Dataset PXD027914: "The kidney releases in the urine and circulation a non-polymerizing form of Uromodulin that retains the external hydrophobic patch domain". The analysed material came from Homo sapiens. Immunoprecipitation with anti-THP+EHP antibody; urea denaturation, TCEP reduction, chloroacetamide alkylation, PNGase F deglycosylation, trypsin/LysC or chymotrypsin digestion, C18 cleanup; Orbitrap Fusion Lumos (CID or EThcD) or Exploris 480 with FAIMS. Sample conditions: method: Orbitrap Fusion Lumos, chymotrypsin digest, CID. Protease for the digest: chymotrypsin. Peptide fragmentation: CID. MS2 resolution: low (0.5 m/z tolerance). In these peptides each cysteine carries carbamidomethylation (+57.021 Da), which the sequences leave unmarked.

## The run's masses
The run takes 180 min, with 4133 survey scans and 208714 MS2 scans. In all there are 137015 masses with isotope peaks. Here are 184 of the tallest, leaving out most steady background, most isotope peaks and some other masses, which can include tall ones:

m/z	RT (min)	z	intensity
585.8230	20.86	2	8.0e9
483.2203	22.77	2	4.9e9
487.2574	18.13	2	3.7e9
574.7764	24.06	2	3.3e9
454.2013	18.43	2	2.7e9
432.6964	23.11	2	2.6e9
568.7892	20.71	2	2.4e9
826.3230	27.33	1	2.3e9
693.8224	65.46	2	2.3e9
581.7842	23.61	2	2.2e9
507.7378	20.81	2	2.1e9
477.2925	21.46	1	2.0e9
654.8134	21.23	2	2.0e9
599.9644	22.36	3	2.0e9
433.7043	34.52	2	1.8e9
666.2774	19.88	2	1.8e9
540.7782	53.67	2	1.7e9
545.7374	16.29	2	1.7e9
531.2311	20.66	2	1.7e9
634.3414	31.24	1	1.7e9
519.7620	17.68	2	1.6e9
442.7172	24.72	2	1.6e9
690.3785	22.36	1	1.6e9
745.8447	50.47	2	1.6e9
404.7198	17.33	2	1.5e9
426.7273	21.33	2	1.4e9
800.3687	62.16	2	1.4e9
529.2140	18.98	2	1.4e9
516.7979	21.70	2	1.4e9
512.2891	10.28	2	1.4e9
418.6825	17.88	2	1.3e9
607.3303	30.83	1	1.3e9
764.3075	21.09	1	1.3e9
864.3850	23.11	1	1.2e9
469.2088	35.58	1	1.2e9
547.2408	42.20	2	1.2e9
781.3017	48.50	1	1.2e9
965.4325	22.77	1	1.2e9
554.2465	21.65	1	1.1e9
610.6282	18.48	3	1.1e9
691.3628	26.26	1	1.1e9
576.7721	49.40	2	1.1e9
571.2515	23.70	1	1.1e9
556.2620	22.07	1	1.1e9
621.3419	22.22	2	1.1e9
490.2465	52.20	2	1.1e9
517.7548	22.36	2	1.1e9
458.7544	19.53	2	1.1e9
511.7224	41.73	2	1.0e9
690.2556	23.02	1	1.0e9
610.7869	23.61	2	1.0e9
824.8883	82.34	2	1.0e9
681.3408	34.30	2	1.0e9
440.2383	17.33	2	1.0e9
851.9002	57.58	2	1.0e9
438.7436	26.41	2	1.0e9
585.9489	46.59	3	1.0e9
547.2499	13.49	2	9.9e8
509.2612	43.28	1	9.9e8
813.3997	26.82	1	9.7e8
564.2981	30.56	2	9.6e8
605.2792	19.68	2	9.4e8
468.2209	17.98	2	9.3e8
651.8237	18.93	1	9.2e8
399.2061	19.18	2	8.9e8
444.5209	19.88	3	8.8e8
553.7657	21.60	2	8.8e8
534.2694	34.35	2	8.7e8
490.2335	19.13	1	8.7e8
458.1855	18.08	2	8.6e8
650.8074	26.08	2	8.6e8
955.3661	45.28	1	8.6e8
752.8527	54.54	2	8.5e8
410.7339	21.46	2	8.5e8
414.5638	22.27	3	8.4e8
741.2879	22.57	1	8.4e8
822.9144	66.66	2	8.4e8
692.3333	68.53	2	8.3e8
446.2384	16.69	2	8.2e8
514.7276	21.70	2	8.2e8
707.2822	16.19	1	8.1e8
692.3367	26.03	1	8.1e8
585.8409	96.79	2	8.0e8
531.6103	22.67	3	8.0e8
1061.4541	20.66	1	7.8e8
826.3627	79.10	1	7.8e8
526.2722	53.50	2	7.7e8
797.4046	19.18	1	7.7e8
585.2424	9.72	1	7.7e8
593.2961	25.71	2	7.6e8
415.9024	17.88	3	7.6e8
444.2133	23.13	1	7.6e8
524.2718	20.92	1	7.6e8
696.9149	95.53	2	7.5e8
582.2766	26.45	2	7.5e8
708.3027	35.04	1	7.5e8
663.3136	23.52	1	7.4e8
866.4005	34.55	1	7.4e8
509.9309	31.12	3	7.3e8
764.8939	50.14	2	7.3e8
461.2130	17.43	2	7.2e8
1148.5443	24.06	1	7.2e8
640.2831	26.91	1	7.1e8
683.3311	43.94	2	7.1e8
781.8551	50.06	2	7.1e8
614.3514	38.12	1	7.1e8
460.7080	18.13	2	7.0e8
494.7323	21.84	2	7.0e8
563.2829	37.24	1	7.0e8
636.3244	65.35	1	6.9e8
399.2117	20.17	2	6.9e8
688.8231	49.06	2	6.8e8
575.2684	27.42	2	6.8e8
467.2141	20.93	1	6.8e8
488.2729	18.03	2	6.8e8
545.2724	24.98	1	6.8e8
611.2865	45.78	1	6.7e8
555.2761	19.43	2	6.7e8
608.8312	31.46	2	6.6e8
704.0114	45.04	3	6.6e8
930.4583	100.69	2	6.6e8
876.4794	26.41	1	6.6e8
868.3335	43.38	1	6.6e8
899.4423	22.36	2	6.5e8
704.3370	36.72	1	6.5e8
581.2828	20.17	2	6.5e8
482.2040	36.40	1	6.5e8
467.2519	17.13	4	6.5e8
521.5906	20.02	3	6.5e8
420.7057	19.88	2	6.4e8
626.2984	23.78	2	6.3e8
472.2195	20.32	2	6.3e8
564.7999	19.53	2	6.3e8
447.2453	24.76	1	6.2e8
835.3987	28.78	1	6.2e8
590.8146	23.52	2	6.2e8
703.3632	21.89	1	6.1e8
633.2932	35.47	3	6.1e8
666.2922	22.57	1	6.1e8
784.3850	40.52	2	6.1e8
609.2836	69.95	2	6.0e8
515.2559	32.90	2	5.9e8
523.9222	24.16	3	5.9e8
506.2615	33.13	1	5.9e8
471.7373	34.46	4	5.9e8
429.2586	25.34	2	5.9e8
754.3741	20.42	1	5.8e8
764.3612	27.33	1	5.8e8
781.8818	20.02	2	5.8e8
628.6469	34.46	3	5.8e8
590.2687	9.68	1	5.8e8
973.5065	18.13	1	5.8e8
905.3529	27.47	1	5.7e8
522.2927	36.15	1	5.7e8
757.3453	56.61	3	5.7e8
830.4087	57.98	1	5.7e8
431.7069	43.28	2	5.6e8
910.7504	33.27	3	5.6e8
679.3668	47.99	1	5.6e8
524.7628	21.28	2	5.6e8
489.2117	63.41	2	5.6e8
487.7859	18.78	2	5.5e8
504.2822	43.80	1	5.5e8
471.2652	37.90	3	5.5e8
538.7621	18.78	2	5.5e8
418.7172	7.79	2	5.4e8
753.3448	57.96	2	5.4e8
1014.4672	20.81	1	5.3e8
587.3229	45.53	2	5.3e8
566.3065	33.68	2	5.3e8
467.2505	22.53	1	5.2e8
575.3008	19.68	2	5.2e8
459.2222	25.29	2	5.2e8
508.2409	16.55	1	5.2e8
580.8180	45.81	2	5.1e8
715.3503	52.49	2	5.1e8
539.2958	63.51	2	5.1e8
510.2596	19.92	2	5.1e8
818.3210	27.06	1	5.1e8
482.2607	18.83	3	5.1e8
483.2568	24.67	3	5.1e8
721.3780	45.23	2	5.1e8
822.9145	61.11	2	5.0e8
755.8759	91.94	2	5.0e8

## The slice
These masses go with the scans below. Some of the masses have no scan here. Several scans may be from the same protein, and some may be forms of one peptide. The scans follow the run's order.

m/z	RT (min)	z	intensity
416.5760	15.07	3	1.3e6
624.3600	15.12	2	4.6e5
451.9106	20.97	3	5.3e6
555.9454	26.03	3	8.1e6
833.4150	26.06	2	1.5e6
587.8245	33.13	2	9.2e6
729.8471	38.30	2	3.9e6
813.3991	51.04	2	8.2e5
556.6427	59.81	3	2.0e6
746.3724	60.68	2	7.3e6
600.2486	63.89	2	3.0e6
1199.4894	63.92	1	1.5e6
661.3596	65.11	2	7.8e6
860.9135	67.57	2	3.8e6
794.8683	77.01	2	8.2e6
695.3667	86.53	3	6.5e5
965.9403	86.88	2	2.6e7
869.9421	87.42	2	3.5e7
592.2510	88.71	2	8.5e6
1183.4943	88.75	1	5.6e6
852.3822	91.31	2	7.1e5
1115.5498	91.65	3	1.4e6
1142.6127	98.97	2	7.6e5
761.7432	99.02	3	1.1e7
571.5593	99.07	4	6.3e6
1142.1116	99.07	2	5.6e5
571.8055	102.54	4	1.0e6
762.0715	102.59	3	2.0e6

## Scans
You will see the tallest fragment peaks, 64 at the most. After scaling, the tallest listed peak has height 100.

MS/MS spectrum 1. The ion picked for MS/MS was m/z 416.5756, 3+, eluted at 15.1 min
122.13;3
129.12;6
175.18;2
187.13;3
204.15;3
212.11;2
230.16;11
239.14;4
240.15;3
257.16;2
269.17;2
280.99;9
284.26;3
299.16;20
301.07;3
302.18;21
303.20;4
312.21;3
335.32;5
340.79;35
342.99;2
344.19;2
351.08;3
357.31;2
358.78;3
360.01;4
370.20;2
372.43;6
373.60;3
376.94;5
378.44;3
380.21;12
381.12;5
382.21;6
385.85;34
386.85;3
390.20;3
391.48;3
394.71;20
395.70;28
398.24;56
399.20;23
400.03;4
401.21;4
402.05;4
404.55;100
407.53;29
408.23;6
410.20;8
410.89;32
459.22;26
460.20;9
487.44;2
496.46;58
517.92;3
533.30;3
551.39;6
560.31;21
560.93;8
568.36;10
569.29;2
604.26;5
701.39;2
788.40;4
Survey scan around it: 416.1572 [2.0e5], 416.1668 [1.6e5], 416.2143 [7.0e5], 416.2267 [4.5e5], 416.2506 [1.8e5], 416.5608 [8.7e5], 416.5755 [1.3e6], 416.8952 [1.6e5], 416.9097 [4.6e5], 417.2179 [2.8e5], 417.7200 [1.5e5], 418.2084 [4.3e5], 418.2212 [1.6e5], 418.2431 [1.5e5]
Identified fragments: 175.18 is y1, 404.55 is y3, 533.30 is y4, 340.79 is y5^2, 398.24 is y6^2, 299.16 is y7^3, 496.46 is y8^2, 560.31 is y9^2, 257.16 is b2, 568.36 is b5, 410.89 is precursor-18^3, 569.29 is b5 iso1
Proposed sequence: KKPVDFETKR (prob. 0.99)

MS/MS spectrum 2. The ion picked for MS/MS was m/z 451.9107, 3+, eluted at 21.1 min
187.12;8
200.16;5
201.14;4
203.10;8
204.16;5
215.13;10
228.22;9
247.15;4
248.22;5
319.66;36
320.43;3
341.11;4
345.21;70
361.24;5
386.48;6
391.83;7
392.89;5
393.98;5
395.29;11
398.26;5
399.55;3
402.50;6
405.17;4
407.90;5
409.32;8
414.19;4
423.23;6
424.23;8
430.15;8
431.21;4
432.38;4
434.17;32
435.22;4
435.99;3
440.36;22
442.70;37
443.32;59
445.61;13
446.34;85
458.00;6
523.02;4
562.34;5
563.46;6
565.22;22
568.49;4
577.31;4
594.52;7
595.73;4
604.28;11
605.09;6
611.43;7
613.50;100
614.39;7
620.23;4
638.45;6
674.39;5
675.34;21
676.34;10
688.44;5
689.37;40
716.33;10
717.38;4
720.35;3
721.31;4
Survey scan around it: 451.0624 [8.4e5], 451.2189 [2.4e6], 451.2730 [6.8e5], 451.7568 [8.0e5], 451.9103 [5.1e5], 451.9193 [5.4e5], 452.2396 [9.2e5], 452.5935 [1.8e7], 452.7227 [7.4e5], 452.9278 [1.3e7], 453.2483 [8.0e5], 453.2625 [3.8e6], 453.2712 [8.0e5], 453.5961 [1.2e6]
Identified fragments: 638.45 is y5, 319.66 is y5^2, 565.22 is y9^2, 613.50 is y10^2, 440.36 is b4, 716.33 is b6, 604.28 is y10-18^2, 446.34 is precursor-18^3, 717.38 is b6 iso1
Proposed sequence: KPVDFETKRAY (prob. 0.98)

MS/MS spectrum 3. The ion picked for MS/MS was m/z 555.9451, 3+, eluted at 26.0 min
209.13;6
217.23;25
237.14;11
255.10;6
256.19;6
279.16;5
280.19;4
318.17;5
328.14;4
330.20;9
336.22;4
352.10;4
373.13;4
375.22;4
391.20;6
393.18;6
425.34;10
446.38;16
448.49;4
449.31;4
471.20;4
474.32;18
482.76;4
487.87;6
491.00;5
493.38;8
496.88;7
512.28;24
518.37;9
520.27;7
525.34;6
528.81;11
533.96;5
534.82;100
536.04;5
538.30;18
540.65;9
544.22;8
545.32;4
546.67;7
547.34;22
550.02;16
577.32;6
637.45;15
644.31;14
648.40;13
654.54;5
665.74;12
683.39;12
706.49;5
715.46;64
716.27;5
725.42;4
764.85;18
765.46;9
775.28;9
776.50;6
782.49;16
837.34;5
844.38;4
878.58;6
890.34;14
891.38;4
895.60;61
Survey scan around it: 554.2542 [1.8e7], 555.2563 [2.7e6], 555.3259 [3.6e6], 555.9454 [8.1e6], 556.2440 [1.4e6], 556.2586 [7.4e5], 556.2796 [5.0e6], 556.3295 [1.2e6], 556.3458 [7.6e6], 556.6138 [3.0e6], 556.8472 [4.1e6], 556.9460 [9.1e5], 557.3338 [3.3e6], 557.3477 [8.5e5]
Identified fragments: 393.18 is y4, 644.31 is y7, 775.28 is y8, 890.34 is y9, 665.74 is y13^2, 715.46 is y14^2, 764.85 is y15^2, 237.14 is b2, 336.22 is b3, 577.32 is b5, 648.40 is b6, 446.38 is b8^2, 540.65 is b10^2, 637.45 is b12^2, 425.34 is b12^3, 474.32 is b13^3, 493.38 is b14^3, 375.22 is y4-18, 318.17 is b3-18, 209.13 is a2, 550.02 is precursor-18^3
Proposed sequence: HVVIQAKDMGGHM[Oxidation]GGL (prob. 0.99)

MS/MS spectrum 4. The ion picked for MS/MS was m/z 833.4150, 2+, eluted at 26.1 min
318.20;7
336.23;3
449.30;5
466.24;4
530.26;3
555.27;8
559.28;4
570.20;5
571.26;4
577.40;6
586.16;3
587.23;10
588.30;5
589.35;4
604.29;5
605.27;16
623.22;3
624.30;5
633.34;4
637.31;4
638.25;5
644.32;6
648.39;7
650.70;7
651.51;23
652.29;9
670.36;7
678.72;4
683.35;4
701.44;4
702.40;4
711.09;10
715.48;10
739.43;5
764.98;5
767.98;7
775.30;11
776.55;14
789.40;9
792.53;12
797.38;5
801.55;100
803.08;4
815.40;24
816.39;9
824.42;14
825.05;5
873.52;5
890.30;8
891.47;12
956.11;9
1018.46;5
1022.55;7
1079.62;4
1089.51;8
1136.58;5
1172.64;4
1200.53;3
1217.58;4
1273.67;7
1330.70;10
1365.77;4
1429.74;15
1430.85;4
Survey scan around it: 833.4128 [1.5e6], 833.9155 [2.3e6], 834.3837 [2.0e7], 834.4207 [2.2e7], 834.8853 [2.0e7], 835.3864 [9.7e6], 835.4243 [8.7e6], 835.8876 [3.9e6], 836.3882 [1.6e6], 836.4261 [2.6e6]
Same neutral mass as scan 3, at another charge and at about the same time. Shared peaks include scan 3's b3, b5, b6, y7, y8, y9, y14^2 and y15^2.
Identified fragments: 530.26 is y5, 587.23 is y6, 644.32 is y7, 775.30 is y8, 890.30 is y9, 1018.46 is y10, 1089.51 is y11, 1217.58 is y12, 1330.70 is y13, 1429.74 is y14, 715.48 is y14^2, 764.98 is y15^2, 336.23 is b3, 449.30 is b4, 577.40 is b5, 648.39 is b6, 776.55 is b7, 891.47 is b8, 1022.55 is b9, 1079.62 is b10, 1136.58 is b11, 1273.67 is b12, 711.09 is b13^2, 570.20 is y6-17, 1200.53 is y12-17, 318.20 is b3-18, 559.28 is b5-18, 873.52 is b8-18, 824.42 is precursor-18^2, 1430.85 is y14 iso1
Proposed sequence: HVVIQAKDMGGHM[Oxidation]GGL (prob. 0.99)

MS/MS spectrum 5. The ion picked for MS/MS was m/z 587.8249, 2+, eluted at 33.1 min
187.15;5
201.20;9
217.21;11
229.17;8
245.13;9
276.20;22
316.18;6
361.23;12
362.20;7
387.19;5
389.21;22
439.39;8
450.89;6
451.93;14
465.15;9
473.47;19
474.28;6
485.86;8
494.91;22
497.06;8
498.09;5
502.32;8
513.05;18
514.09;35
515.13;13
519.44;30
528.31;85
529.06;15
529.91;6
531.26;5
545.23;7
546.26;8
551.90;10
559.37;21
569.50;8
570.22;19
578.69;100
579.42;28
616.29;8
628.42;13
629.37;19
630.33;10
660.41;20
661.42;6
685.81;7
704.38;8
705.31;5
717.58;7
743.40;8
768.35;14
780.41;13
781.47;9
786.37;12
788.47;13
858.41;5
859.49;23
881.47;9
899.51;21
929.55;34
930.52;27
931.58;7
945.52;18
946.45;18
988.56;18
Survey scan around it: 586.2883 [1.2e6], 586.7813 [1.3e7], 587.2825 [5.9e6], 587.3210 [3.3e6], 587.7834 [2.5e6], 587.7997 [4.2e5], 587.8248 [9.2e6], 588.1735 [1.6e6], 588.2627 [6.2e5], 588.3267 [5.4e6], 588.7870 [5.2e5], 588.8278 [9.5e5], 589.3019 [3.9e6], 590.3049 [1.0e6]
Identified fragments: 276.20 is y2, 389.21 is y3, 502.32 is y4, 559.37 is y5, 660.41 is y6, 788.47 is y7, 859.49 is y8, 988.56 is y9, 494.91 is y9^2, 187.15 is b2, 316.18 is b3, 387.19 is b4, 616.29 is b6, 786.37 is b8, 899.51 is b9, 528.31 is b10^2, 485.86 is y9-18^2, 768.35 is b8-18, 881.47 is b9-18, 519.44 is b10-18^2, 578.69 is precursor-18^2, 661.42 is y6 iso1
Proposed sequence: SVEAQTGIIRT (prob. 0.99)

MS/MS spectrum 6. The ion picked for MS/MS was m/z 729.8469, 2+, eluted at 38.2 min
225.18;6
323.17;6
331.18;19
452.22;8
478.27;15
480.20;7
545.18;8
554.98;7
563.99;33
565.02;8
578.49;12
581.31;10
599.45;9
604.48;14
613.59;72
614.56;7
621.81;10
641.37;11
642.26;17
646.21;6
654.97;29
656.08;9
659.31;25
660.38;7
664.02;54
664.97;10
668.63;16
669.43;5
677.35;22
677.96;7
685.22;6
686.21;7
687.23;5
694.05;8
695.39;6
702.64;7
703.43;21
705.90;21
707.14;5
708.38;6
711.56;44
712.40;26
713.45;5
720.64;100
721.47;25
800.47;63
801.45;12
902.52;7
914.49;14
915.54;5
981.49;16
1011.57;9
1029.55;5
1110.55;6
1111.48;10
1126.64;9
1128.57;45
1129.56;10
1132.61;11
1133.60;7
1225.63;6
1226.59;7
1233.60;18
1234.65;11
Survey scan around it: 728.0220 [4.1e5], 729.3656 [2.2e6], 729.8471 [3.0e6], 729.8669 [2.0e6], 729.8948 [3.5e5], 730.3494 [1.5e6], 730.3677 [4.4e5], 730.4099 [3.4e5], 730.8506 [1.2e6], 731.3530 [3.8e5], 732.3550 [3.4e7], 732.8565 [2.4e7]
Identified fragments: 331.18 is y3, 478.27 is y4, 703.43 is y6, 800.47 is y7, 914.49 is y8, 1029.55 is y9, 621.81 is y11^2, 545.18 is b5, 659.31 is b6, 981.49 is b9, 1128.57 is b10, 613.59 is b11^2, 677.35 is b12^2, 1011.57 is y9-18, 1126.64 is y10-17, 641.37 is b6-18, 642.26 is b6-17, 1110.55 is b10-18, 1111.48 is b10-17, 720.64 is precursor-18^2, 660.38 is b6 iso1, 801.45 is y7 iso1, 915.54 is y8 iso1, 1129.56 is b10 iso1
Proposed sequence: TDVNDNPPKFPQS (prob. 0.99)

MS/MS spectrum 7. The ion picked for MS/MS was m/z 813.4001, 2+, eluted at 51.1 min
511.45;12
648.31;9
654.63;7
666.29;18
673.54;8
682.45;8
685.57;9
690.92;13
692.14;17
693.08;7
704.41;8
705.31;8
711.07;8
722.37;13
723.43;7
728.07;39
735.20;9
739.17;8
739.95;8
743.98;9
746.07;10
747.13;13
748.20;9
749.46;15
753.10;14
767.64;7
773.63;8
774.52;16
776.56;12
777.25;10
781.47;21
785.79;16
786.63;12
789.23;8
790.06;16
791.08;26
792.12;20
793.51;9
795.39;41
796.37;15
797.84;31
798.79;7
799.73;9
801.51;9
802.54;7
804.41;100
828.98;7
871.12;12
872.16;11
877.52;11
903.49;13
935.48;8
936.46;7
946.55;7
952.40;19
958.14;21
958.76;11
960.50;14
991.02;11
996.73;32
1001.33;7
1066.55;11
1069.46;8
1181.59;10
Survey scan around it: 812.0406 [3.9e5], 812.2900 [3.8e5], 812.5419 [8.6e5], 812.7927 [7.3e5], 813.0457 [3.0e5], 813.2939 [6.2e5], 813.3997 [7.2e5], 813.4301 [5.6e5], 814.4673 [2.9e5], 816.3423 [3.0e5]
Identified fragments: 673.54 is y6, 774.52 is y7, 903.49 is y8, 1066.55 is y9, 1181.59 is y10, 935.48 is b8-18, 804.41 is precursor-18^2
Proposed sequence: EITTDYETQEGVIK (prob. 0.90)

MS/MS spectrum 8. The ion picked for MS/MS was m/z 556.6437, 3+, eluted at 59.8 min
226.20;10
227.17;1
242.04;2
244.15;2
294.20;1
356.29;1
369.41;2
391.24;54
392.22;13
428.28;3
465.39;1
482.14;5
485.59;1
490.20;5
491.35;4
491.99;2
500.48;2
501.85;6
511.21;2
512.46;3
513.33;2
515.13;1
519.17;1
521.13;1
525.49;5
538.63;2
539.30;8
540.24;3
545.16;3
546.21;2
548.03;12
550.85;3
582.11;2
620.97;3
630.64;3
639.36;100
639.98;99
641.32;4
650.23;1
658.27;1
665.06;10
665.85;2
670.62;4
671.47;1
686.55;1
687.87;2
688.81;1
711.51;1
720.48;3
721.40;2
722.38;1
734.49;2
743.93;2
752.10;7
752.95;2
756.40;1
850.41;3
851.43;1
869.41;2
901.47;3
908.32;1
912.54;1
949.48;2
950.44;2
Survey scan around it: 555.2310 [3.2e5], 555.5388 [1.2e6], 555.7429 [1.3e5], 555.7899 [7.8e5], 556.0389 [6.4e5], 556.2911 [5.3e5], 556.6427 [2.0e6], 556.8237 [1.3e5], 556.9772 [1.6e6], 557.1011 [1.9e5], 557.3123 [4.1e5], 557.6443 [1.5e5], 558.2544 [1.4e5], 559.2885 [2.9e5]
Identified fragments: 391.24 is y3, 620.97 is y11^2, 670.62 is y12^2, 734.49 is y13^2, 525.49 is b10^2, 582.11 is b11^2, 639.36 is b12^2, 752.10 is b14^2, 539.30 is b5-18, 550.85 is precursor-18^3, 392.22 is y3 iso1
Proposed sequence: SLKVEAANVHIDPKF (prob. 0.99)

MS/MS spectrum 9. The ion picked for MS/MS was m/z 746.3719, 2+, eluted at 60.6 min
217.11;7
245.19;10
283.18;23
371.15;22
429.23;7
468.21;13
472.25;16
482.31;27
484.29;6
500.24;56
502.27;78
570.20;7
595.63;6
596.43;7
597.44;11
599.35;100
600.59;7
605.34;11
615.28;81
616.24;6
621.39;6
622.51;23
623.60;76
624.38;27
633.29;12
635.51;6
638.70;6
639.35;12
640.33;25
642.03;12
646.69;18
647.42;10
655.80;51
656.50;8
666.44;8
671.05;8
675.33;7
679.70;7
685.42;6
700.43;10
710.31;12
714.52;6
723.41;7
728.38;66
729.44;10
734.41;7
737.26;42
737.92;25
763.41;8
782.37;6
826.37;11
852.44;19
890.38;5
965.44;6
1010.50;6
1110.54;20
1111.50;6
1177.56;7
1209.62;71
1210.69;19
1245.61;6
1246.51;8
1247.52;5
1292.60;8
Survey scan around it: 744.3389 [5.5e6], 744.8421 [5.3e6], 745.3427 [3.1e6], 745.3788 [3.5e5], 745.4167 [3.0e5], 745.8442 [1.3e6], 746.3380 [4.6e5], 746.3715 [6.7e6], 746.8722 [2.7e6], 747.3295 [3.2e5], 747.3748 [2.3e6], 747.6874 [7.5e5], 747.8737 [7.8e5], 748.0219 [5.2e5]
Identified fragments: 283.18 is y2, 666.44 is y6, 852.44 is y8, 965.44 is y9, 1177.56 is y11, 1292.60 is y12, 640.33 is b6, 826.37 is b8, 1110.54 is b11, 1209.62 is b12, 605.34 is b12^2, 655.80 is b13^2, 737.26 is precursor-18^2, 1111.50 is b11 iso1, 1210.69 is b12 iso1
Proposed sequence: AKDPDIGENGLVTY (prob. 0.99)

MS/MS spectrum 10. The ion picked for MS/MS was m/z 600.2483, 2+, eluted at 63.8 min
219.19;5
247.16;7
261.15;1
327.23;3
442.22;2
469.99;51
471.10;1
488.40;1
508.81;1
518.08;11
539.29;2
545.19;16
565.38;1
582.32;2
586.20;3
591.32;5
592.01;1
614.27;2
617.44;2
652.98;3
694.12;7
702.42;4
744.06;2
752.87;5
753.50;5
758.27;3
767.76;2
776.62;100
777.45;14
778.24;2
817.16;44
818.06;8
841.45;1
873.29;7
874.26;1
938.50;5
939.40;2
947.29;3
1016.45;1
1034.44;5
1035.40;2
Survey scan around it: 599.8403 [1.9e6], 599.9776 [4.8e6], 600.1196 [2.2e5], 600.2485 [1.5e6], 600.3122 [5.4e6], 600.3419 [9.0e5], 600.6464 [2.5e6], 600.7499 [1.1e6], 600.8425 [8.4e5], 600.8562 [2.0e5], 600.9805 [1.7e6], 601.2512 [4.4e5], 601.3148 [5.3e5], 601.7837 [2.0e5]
Identified fragments: 586.20 is y5, 758.27 is y7, 873.29 is y8, 327.23 is b3, 442.22 is b4, 614.27 is b6, 947.29 is b9, 1034.44 is b10, 591.32 is precursor-18^2, 874.26 is y8 iso1, 1035.40 is b10 iso1
Proposed sequence: NIVDGDGM[Oxidation]ESF (prob. 0.90)

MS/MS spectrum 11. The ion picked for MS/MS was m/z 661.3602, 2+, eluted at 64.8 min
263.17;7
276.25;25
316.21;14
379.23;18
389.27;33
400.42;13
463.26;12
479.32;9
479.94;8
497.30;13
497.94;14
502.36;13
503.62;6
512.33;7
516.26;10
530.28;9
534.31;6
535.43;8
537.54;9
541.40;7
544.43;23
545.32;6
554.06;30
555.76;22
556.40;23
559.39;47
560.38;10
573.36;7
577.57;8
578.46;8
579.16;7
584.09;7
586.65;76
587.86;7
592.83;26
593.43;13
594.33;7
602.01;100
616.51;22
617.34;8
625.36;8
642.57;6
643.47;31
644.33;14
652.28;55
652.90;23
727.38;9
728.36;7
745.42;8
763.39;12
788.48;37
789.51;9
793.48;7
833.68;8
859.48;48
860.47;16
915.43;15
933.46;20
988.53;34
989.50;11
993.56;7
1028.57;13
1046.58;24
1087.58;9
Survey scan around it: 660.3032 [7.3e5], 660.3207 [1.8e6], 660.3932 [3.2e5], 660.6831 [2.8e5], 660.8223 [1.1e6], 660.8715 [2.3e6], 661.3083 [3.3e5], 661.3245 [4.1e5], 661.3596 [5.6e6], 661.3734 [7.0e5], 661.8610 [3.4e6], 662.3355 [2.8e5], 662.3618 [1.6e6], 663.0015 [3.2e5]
Against scan 5, the neutral mass is about 147.07 Da heavier. Shared peaks include scan 5's y2, y3, y4, y5, y7, y8 and y9. Moved by the same mass: that scan's b3 to 463.26 (b4 here), b4 to 534.31 (b5 here), b6 to 763.39 (b7 here), b8 to 933.46 (b9 here), b9 to 1046.58 (b10 here).
Identified fragments: 276.25 is y2, 389.27 is y3, 502.36 is y4, 559.39 is y5, 788.48 is y7, 859.48 is y8, 988.53 is y9, 1087.58 is y10, 544.43 is y10^2, 463.26 is b4, 534.31 is b5, 763.39 is b7, 933.46 is b9, 1046.58 is b10, 602.01 is b11^2, 541.40 is y5-18, 316.21 is b3-18, 516.26 is b5-18, 745.42 is b7-18, 915.43 is b9-18, 1028.57 is b10-18, 652.28 is precursor-18^2, 560.38 is y5 iso1, 789.51 is y7 iso1, 860.47 is y8 iso1, 989.50 is y9 iso1
Proposed sequence: FSVEAQTGIIRT (prob. 0.99)

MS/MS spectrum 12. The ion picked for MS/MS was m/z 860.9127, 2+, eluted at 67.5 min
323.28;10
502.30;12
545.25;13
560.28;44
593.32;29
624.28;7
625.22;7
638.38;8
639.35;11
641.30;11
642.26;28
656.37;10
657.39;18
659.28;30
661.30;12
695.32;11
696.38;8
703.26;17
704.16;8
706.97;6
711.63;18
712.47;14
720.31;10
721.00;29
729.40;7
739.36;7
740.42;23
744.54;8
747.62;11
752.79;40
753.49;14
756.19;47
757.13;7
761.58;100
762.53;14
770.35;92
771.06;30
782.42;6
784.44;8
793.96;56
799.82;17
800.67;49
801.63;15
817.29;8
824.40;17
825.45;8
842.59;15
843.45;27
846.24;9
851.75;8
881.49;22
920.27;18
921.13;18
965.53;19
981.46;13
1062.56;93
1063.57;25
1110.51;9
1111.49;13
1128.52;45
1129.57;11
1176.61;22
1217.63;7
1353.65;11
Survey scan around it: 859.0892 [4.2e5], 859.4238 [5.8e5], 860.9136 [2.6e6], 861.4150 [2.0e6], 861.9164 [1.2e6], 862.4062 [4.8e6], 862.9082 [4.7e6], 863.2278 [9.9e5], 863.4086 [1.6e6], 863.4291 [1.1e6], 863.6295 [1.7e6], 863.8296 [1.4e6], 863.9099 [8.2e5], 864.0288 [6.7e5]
Against scan 6, the neutral mass is about 262.13 Da heavier. Recurring here: that scan's b5, b6, b9 and b10. Moved by the same mass: scan 6's y3 to 593.32 (y5 here), y4 to 740.42 (y6 here), y6 to 965.53 (y8 here), y7 to 1062.56 (y9 here), y8 to 1176.61 (y10 here).
Identified fragments: 593.32 is y5, 740.42 is y6, 965.53 is y8, 1062.56 is y9, 1176.61 is y10, 703.26 is y12^2, 752.79 is y13^2, 545.25 is b5, 659.28 is b6, 756.19 is b7, 981.46 is b9, 1128.52 is b10, 1353.65 is b12, 721.00 is b13^2, 770.35 is b14^2, 641.30 is b6-18, 642.26 is b6-17, 739.36 is b7-17, 1110.51 is b10-18, 1111.49 is b10-17, 757.13 is b7 iso1, 1063.57 is y9 iso1, 1129.57 is b10 iso1
Proposed sequence: TDVNDNPPKFPQSVY (prob. 0.99)

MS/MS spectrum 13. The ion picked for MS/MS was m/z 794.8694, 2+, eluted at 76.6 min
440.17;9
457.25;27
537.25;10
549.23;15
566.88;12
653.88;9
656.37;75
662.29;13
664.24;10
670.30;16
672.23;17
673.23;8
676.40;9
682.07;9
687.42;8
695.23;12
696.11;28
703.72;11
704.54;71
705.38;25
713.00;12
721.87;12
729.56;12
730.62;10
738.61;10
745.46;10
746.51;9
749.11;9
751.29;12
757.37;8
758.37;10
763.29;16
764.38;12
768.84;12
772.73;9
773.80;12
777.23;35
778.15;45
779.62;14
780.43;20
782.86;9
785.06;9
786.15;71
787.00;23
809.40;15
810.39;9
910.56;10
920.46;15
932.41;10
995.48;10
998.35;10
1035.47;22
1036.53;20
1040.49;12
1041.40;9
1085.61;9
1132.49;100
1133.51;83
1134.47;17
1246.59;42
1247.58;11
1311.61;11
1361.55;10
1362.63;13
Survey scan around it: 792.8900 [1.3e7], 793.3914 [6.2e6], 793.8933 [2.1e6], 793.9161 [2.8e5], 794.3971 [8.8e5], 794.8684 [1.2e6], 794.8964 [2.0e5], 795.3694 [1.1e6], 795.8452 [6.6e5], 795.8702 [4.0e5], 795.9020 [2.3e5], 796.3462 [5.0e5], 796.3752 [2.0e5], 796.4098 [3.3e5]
Identified fragments: 549.23 is y4, 662.29 is y5, 809.40 is y6, 1035.47 is y8, 1132.49 is y9, 566.88 is y9^2, 1246.59 is y10, 1361.55 is y11, 457.25 is b4, 780.43 is b7, 1040.49 is b9, 704.54 is b12^2, 920.46 is y7-18, 440.17 is b4-17, 537.25 is b5-17, 763.29 is b7-17, 786.15 is precursor-18^2, 810.39 is y6 iso1, 1041.40 is b9 iso1, 1133.51 is y9 iso1, 1247.58 is y10 iso1
Proposed sequence: INDNPPEFLHETY (prob. 0.99)

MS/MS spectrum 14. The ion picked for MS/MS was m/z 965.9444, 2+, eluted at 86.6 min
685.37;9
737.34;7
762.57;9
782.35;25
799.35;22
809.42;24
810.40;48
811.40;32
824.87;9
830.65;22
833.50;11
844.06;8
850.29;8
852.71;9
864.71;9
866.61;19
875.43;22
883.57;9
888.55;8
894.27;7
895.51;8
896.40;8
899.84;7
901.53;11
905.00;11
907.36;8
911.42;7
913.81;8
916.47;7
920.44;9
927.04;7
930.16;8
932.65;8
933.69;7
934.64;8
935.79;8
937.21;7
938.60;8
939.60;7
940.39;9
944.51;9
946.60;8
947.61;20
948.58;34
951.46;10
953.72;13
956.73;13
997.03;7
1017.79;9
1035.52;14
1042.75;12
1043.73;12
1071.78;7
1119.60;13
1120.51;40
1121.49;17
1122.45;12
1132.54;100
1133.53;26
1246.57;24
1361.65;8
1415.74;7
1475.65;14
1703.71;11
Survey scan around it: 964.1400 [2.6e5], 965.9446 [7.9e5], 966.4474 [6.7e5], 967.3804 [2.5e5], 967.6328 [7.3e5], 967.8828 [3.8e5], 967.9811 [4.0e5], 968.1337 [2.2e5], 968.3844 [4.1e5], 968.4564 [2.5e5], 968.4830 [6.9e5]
Relative to scan 13, the neutral mass is about 342.15 Da heavier. The peaks in common include scan 13's y6, y8, y9, y10 and y11. Moved by the same mass, divided by the ion's charge: that scan's b4 to 799.35 (b7 here), b12^2 to 875.43 (b15^2 here).
Identified fragments: 809.42 is y6, 938.60 is y7, 1035.52 is y8, 1132.54 is y9, 1246.57 is y10, 1361.65 is y11, 1475.65 is y12, 1703.71 is y14, 916.47 is y15^2, 685.37 is b6, 799.35 is b7, 896.40 is b8, 824.87 is b14^2, 875.43 is b15^2, 920.44 is y7-18, 907.36 is y15-18^2, 782.35 is b7-17, 1133.53 is y9 iso1
Proposed sequence: VQDINDNPPEFLHETY (prob. 0.99)

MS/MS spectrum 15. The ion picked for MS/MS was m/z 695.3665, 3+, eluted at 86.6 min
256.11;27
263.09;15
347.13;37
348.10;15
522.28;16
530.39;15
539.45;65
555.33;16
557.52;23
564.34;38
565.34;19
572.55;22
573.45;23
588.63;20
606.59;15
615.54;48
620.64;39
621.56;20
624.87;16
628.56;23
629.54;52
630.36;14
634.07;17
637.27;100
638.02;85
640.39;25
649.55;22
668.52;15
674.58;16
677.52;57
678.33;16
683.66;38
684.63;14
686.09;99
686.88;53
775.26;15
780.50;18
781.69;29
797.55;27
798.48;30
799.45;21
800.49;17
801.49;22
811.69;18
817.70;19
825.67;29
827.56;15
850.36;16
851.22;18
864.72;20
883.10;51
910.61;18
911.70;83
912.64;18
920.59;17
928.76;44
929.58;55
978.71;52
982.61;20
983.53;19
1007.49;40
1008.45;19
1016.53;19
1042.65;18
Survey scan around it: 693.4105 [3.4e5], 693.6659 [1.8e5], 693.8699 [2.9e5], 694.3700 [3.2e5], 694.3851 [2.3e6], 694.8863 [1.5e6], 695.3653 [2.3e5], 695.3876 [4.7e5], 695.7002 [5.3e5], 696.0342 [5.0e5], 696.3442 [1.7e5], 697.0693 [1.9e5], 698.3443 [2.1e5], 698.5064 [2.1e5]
Identified fragments: 263.09 is y2, 522.28 is y5, 910.61 is y8, 1007.49 is y9, 864.72 is y16^2, 928.76 is y17^2, 978.71 is y18^2, 539.45 is b10^2, 825.67 is b15^2, 883.10 is b16^2, 911.70 is b17^2, 530.39 is b10-18^2, 1008.45 is y9 iso1
Proposed sequence: KVEAANVHIDPKFISN[Deamidated]GPF (prob. 0.95)

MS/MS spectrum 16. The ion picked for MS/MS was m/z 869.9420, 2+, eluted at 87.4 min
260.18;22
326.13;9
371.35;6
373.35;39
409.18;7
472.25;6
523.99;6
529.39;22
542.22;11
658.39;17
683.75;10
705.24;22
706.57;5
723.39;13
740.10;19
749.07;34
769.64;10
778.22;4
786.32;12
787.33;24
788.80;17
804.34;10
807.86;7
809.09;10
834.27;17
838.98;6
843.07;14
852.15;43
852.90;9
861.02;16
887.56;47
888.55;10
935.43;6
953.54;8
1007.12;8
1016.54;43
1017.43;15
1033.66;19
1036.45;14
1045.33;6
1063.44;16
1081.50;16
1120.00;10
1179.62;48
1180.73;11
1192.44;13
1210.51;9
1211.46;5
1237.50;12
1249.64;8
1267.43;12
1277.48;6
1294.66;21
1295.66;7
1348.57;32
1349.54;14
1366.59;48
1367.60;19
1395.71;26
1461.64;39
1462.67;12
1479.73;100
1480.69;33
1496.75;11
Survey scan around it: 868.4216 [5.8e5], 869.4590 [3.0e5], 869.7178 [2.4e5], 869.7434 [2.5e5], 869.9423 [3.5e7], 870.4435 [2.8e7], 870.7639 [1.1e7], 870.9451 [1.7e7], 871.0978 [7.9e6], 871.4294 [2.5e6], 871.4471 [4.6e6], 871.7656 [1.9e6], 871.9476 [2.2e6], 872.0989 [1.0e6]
Against scan 7, this peptide measures about 113.08 Da heavier. Shifted by that mass: that scan's y7 to 887.56 (y8 here), y8 to 1016.54 (y9 here), y9 to 1179.62 (y10 here), y10 to 1294.66 (y11 here).
Identified fragments: 260.18 is y2, 373.35 is y3, 472.25 is y4, 529.39 is y5, 658.39 is y6, 887.56 is y8, 1016.54 is y9, 1179.62 is y10, 1294.66 is y11, 1395.71 is y12, 1496.75 is y13, 749.07 is y13^2, 723.39 is b6, 953.54 is b8, 1081.50 is b9, 1210.51 is b10, 1267.43 is b11, 1366.59 is b12, 1479.73 is b13, 326.13 is b3-18, 542.22 is b5-18, 705.24 is b6-18, 834.27 is b7-18, 935.43 is b8-18, 1063.44 is b9-18, 1192.44 is b10-18, 1249.64 is b11-18, 1348.57 is b12-18, 1461.64 is b13-18, 861.02 is precursor-18^2, 888.55 is y8 iso1, 1017.43 is y9 iso1, 1180.73 is y10 iso1, 1211.46 is b10 iso1, 1295.66 is y11 iso1, 1367.60 is b12 iso1, 1480.69 is b13 iso1
Proposed sequence: EITTDYETQEGVIKL (prob. 0.99)

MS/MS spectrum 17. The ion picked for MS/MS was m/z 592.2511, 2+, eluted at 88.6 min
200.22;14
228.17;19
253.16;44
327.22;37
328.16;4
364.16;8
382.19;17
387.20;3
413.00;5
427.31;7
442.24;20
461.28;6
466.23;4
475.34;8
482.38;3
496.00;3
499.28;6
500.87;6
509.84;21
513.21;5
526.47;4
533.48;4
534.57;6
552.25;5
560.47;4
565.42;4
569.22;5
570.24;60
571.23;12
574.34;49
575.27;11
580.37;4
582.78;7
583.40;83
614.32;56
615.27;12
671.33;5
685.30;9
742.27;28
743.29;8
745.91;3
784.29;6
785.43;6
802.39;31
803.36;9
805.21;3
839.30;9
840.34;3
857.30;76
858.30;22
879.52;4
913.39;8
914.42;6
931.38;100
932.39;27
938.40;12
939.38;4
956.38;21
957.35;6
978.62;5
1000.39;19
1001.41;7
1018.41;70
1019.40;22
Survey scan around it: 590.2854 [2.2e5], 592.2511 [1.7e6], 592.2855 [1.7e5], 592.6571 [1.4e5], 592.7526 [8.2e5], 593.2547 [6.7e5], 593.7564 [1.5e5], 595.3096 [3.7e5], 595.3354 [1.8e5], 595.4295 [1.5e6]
Relative to scan 10, the neutral mass is about 15.99 Da lighter. The peaks in common include that scan's b3, b4 and b6. Shifted by that mass: that scan's b9 to 931.38, b10 to 1018.41, y5 to 570.24, y7 to 742.27, y8 to 857.30.
Identified fragments: 253.16 is y2, 382.19 is y3, 513.21 is y4, 570.24 is y5, 685.30 is y6, 742.27 is y7, 857.30 is y8, 956.38 is y9, 228.17 is b2, 327.22 is b3, 442.24 is b4, 499.28 is b5, 614.32 is b6, 671.33 is b7, 802.39 is b8, 931.38 is b9, 1018.41 is b10, 364.16 is y3-18, 552.25 is y5-18, 839.30 is y8-18, 938.40 is y9-18, 784.29 is b8-18, 913.39 is b9-18, 1000.39 is b10-18, 200.22 is a2, 583.40 is precursor-18^2, 571.23 is y5 iso1, 615.27 is b6 iso1, 743.29 is y7 iso1, 803.36 is b8 iso1, 840.34 is y8-18 iso1, 858.30 is y8 iso1, 932.39 is b9 iso1, 939.38 is y9-18 iso1, 957.35 is y9 iso1, 1019.40 is b10 iso1
Proposed sequence: NIVDGDGMESF (prob. 0.99)

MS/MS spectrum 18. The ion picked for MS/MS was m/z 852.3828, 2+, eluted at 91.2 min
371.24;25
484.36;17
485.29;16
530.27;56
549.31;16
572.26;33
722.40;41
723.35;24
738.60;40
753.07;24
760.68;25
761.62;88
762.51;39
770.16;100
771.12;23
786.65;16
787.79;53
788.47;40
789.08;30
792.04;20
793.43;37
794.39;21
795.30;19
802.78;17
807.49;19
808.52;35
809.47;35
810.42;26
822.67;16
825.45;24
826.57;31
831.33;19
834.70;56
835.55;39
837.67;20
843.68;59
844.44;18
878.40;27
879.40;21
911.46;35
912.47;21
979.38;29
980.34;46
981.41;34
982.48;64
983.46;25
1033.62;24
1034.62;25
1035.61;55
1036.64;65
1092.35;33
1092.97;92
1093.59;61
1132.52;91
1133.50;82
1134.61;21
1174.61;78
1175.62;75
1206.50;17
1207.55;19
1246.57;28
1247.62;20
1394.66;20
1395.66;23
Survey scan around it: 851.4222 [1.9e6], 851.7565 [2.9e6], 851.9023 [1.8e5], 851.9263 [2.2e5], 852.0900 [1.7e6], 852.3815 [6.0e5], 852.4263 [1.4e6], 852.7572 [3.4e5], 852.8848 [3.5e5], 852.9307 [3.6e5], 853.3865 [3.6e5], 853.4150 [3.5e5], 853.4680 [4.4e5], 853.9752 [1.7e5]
Relative to scan 13, this peptide measures about 115.03 Da heavier. Shared peaks include that scan's y4, y6, y8, y9 and y10. Shifted by that mass: scan 13's b4 to 572.26 (b5 here).
Identified fragments: 549.31 is y4, 809.47 is y6, 1035.61 is y8, 1132.52 is y9, 1246.57 is y10, 738.60 is y12^2, 572.26 is b5, 878.40 is b8-17, 843.68 is precursor-18^2, 1133.50 is y9 iso1, 1247.62 is y10 iso1
Proposed sequence: DINDNPPEFLHETY (prob. 0.99)

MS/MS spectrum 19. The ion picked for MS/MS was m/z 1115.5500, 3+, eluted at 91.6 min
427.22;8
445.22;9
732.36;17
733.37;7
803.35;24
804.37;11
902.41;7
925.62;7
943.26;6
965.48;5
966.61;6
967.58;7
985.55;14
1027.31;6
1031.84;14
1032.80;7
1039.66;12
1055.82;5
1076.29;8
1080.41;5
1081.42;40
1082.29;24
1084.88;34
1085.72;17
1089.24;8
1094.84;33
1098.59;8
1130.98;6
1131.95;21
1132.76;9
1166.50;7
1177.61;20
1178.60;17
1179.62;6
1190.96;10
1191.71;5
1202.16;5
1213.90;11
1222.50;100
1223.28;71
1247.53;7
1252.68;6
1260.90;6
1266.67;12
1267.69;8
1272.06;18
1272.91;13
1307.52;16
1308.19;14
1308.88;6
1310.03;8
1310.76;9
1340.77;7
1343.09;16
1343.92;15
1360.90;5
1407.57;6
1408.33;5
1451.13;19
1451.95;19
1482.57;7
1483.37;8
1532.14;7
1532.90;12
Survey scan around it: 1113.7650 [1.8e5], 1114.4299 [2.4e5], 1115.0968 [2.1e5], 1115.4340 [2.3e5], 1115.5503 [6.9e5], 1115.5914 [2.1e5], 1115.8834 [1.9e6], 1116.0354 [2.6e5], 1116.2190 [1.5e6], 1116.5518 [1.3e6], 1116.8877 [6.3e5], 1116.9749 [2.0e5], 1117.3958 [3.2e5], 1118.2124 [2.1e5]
Against scan 9, this peptide measures about 1852.90 Da heavier. Recurring here: scan 9's y9 and y11. Shifted by that mass, divided by the ion's charge: scan 9's b12^2 to 1532.14 (b30^2 here).
Identified fragments: 965.48 is y9, 1177.61 is y11, 966.61 is y18^2, 1222.50 is y23^2, 1272.06 is y24^2, 1307.52 is y25^2, 1343.09 is y26^2, 1407.57 is y27^2, 1451.13 is y28^2, 967.58 is y28^3, 445.22 is b4, 732.36 is b7, 803.35 is b8, 902.41 is b9, 1027.31 is b20^2, 1084.88 is b21^2, 1190.96 is b23^2, 1482.57 is b29^2, 1532.14 is b30^2, 427.22 is b4-18, 1266.67 is b25-18^2, 733.37 is b7 iso1, 804.37 is b8 iso1, 1178.60 is y11 iso1
Proposed sequence: [Gln->pyro-Glu]-QM[Oxidation]SVSEAAVPGEEVGRVKAKDPDIGENGLVTY (prob. 0.90)

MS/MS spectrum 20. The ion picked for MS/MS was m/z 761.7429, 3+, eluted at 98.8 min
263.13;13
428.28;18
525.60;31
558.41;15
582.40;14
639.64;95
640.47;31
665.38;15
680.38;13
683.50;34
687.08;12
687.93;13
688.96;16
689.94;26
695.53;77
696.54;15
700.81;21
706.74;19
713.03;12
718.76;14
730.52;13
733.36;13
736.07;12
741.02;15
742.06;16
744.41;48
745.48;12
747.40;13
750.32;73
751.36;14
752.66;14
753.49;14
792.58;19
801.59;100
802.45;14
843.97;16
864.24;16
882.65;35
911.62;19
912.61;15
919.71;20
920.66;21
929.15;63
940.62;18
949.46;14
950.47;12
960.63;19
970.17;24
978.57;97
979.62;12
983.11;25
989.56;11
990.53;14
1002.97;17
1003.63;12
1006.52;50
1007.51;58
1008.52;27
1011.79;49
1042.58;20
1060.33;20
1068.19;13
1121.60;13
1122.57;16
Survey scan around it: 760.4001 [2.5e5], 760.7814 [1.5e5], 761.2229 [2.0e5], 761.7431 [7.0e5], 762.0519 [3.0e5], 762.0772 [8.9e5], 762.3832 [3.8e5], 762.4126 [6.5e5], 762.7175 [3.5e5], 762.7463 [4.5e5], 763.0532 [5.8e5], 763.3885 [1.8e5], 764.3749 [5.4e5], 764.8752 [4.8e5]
Against scan 8, the neutral mass is about 615.30 Da heavier. Recurring here: scan 8's b10^2 and b12^2. Moved by the same mass: scan 8's y3 to 1006.52 (y9 here).
Identified fragments: 263.13 is y2, 1006.52 is y9, 1121.60 is y10, 736.07 is y13^2, 864.24 is y16^2, 428.28 is b4, 525.60 is b10^2, 639.64 is b12^2, 687.93 is b13^2, 989.56 is y9-17
Proposed sequence: SLKVEAANVHIDPKFISNGPF (prob. 0.99)

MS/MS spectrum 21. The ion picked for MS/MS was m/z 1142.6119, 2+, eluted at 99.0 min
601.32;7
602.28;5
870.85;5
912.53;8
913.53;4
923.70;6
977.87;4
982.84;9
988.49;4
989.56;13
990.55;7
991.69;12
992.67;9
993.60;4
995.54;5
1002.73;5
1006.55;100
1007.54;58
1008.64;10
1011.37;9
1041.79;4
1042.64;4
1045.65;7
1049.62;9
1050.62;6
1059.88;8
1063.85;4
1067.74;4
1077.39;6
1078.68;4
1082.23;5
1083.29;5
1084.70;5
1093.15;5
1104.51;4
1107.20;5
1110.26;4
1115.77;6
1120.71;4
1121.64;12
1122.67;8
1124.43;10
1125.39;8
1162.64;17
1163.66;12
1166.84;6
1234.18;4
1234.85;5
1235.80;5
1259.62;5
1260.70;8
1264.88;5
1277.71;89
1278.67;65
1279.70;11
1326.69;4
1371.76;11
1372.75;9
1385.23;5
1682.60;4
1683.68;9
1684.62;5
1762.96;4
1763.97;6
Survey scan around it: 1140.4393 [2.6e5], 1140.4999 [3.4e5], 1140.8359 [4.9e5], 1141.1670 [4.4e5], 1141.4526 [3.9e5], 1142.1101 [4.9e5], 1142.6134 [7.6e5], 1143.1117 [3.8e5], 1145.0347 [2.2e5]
Identified fragments: 1006.55 is y9, 1121.64 is y10, 1371.76 is y12, 912.53 is b9, 1049.62 is b10, 1162.64 is b11, 1277.71 is b12, 1762.96 is b16, 982.84 is b18^2, 1011.37 is b19^2, 988.49 is y9-18, 989.56 is y9-17, 1104.51 is y10-17, 1259.62 is b12-18, 1260.70 is b12-17, 913.53 is b9 iso1, 990.55 is y9-17 iso1, 1007.54 is y9 iso1, 1050.62 is b10 iso1, 1122.67 is y10 iso1, 1163.66 is b11 iso1, 1278.67 is b12 iso1, 1372.75 is y12 iso1, 1763.97 is b16 iso1
Proposed sequence: SLKVEAANVHIDPKFISNGPF via the M+1 peak (prob. 0.99)

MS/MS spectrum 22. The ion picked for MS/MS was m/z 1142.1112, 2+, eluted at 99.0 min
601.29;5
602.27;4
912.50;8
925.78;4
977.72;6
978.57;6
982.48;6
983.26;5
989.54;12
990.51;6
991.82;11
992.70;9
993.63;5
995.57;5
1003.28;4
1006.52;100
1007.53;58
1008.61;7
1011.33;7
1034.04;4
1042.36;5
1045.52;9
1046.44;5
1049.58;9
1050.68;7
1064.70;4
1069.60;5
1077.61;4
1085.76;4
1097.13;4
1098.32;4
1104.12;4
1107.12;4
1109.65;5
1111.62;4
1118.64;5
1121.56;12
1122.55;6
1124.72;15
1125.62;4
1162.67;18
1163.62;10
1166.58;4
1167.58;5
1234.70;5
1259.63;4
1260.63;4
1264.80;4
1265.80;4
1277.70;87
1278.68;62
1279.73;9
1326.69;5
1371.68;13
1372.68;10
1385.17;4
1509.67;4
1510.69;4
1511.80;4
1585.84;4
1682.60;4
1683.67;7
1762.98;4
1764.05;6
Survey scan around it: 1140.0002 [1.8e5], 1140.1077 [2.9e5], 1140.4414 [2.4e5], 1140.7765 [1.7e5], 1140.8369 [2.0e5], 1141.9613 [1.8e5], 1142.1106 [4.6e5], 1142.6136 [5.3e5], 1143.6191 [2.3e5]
Identified fragments: 1006.52 is y9, 1121.56 is y10, 1234.70 is y11, 1371.68 is y12, 912.50 is b9, 1049.58 is b10, 1162.67 is b11, 1277.70 is b12, 1762.98 is b16, 989.54 is y9-17, 1259.63 is b12-18, 1260.63 is b12-17, 990.51 is y9-17 iso1, 1007.53 is y9 iso1, 1050.68 is b10 iso1, 1122.55 is y10 iso1, 1163.62 is b11 iso1, 1278.68 is b12 iso1, 1372.68 is y12 iso1
Proposed sequence: SLKVEAANVHIDPKFISNGPF (prob. 0.99)

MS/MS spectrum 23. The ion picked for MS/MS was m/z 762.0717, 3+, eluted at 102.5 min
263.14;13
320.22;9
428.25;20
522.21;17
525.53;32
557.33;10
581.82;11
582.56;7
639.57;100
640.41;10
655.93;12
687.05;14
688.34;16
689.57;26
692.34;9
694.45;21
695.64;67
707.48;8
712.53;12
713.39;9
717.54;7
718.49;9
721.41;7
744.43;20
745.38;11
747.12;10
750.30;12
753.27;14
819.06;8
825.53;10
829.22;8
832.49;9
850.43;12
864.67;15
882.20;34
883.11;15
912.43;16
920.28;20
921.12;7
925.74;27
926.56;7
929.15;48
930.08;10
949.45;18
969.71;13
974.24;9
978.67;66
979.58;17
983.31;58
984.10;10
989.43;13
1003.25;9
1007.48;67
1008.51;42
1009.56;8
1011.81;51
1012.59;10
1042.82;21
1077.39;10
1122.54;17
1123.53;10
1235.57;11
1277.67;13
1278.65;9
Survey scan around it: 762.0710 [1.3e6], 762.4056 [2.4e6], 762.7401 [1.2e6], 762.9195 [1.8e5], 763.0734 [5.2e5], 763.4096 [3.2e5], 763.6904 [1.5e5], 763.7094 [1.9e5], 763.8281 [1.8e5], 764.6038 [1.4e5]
Relative to scan 20, the neutral mass is about 0.99 Da heavier. The peaks in common include that scan's b4, b10^2, b12^2, b13^2, y2 and y16^2.
Identified fragments: 263.14 is y2, 320.22 is y3, 522.21 is y5, 1007.48 is y9, 1122.54 is y10, 1235.57 is y11, 687.05 is y12^2, 829.22 is y15^2, 864.67 is y16^2, 929.15 is y17^2, 978.67 is y18^2, 1042.82 is y19^2, 695.64 is y19^3, 428.25 is b4, 557.33 is b5, 912.43 is b9, 525.53 is b10^2, 581.82 is b11^2, 1277.67 is b12, 639.57 is b12^2, 688.34 is b13^2, 825.53 is b15^2, 882.20 is b16^2, 925.74 is b17^2, 983.31 is b18^2, 655.93 is b18^3, 1011.81 is b19^2, 1008.51 is y9 iso1, 1123.53 is y10 iso1, 1278.65 is b12 iso1
Proposed sequence: SLKVEAANVHIDPKFISN[Deamidated]GPF (prob. 0.95)

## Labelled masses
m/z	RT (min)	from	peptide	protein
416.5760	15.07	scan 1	KKPVDFETKR	CDH11
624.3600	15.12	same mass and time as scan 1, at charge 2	KKPVDFETKR	CDH11
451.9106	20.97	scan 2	KPVDFETKRAY	CDH11
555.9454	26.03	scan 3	HVVIQAKDMGGHM[Oxidation]GGL	CDH11
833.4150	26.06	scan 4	HVVIQAKDMGGHM[Oxidation]GGL	CDH11
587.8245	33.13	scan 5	SVEAQTGIIRT	CDH11
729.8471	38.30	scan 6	TDVNDNPPKFPQS	CDH11
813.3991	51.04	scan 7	EITTDYETQEGVIK	CDH11
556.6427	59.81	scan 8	SLKVEAANVHIDPKF	CDH11
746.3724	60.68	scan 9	AKDPDIGENGLVTY	CDH11
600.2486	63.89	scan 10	NIVDGDGM[Oxidation]ESF	CDH11
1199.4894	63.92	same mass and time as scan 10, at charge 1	NIVDGDGM[Oxidation]ESF	CDH11
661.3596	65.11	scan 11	FSVEAQTGIIRT	CDH11
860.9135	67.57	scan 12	TDVNDNPPKFPQSVY	CDH11
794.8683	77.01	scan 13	INDNPPEFLHETY	CDH11
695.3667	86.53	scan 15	KVEAANVHIDPKFISN[Deamidated]GPF	CDH11
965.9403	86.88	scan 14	VQDINDNPPEFLHETY	CDH11
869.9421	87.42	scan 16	EITTDYETQEGVIKL	CDH11
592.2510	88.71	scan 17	NIVDGDGMESF	CDH11
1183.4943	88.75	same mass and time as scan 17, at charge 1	NIVDGDGMESF	CDH11
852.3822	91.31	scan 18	DINDNPPEFLHETY	CDH11
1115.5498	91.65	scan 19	[Gln->pyro-Glu]-QM[Oxidation]SVSEAAVPGEEVGRVKAKDPDIGENGLVTY	CDH11
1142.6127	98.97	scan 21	SLKVEAANVHIDPKFISNGPF via the M+1 peak	CDH11
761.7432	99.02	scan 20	SLKVEAANVHIDPKFISNGPF	CDH11
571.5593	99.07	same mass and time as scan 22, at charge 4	SLKVEAANVHIDPKFISNGPF	CDH11
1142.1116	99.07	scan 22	SLKVEAANVHIDPKFISNGPF	CDH11
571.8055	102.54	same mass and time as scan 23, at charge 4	SLKVEAANVHIDPKFISN[Deamidated]GPF	CDH11
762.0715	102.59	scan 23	SLKVEAANVHIDPKFISN[Deamidated]GPF	CDH11

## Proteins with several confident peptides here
- Scans 1, 2, 3, 4, 5, 6, 7, 8, 9, 10, 11, 12, 13, 14, 15, 16, 17, 18, 19, 20, 21, 22 and 23: 18 peptides of Cadherin-11 (CDH11, P55287). These scans cover residues 149-164, 208-219, 233-248 and 259-364 of its 796 residues.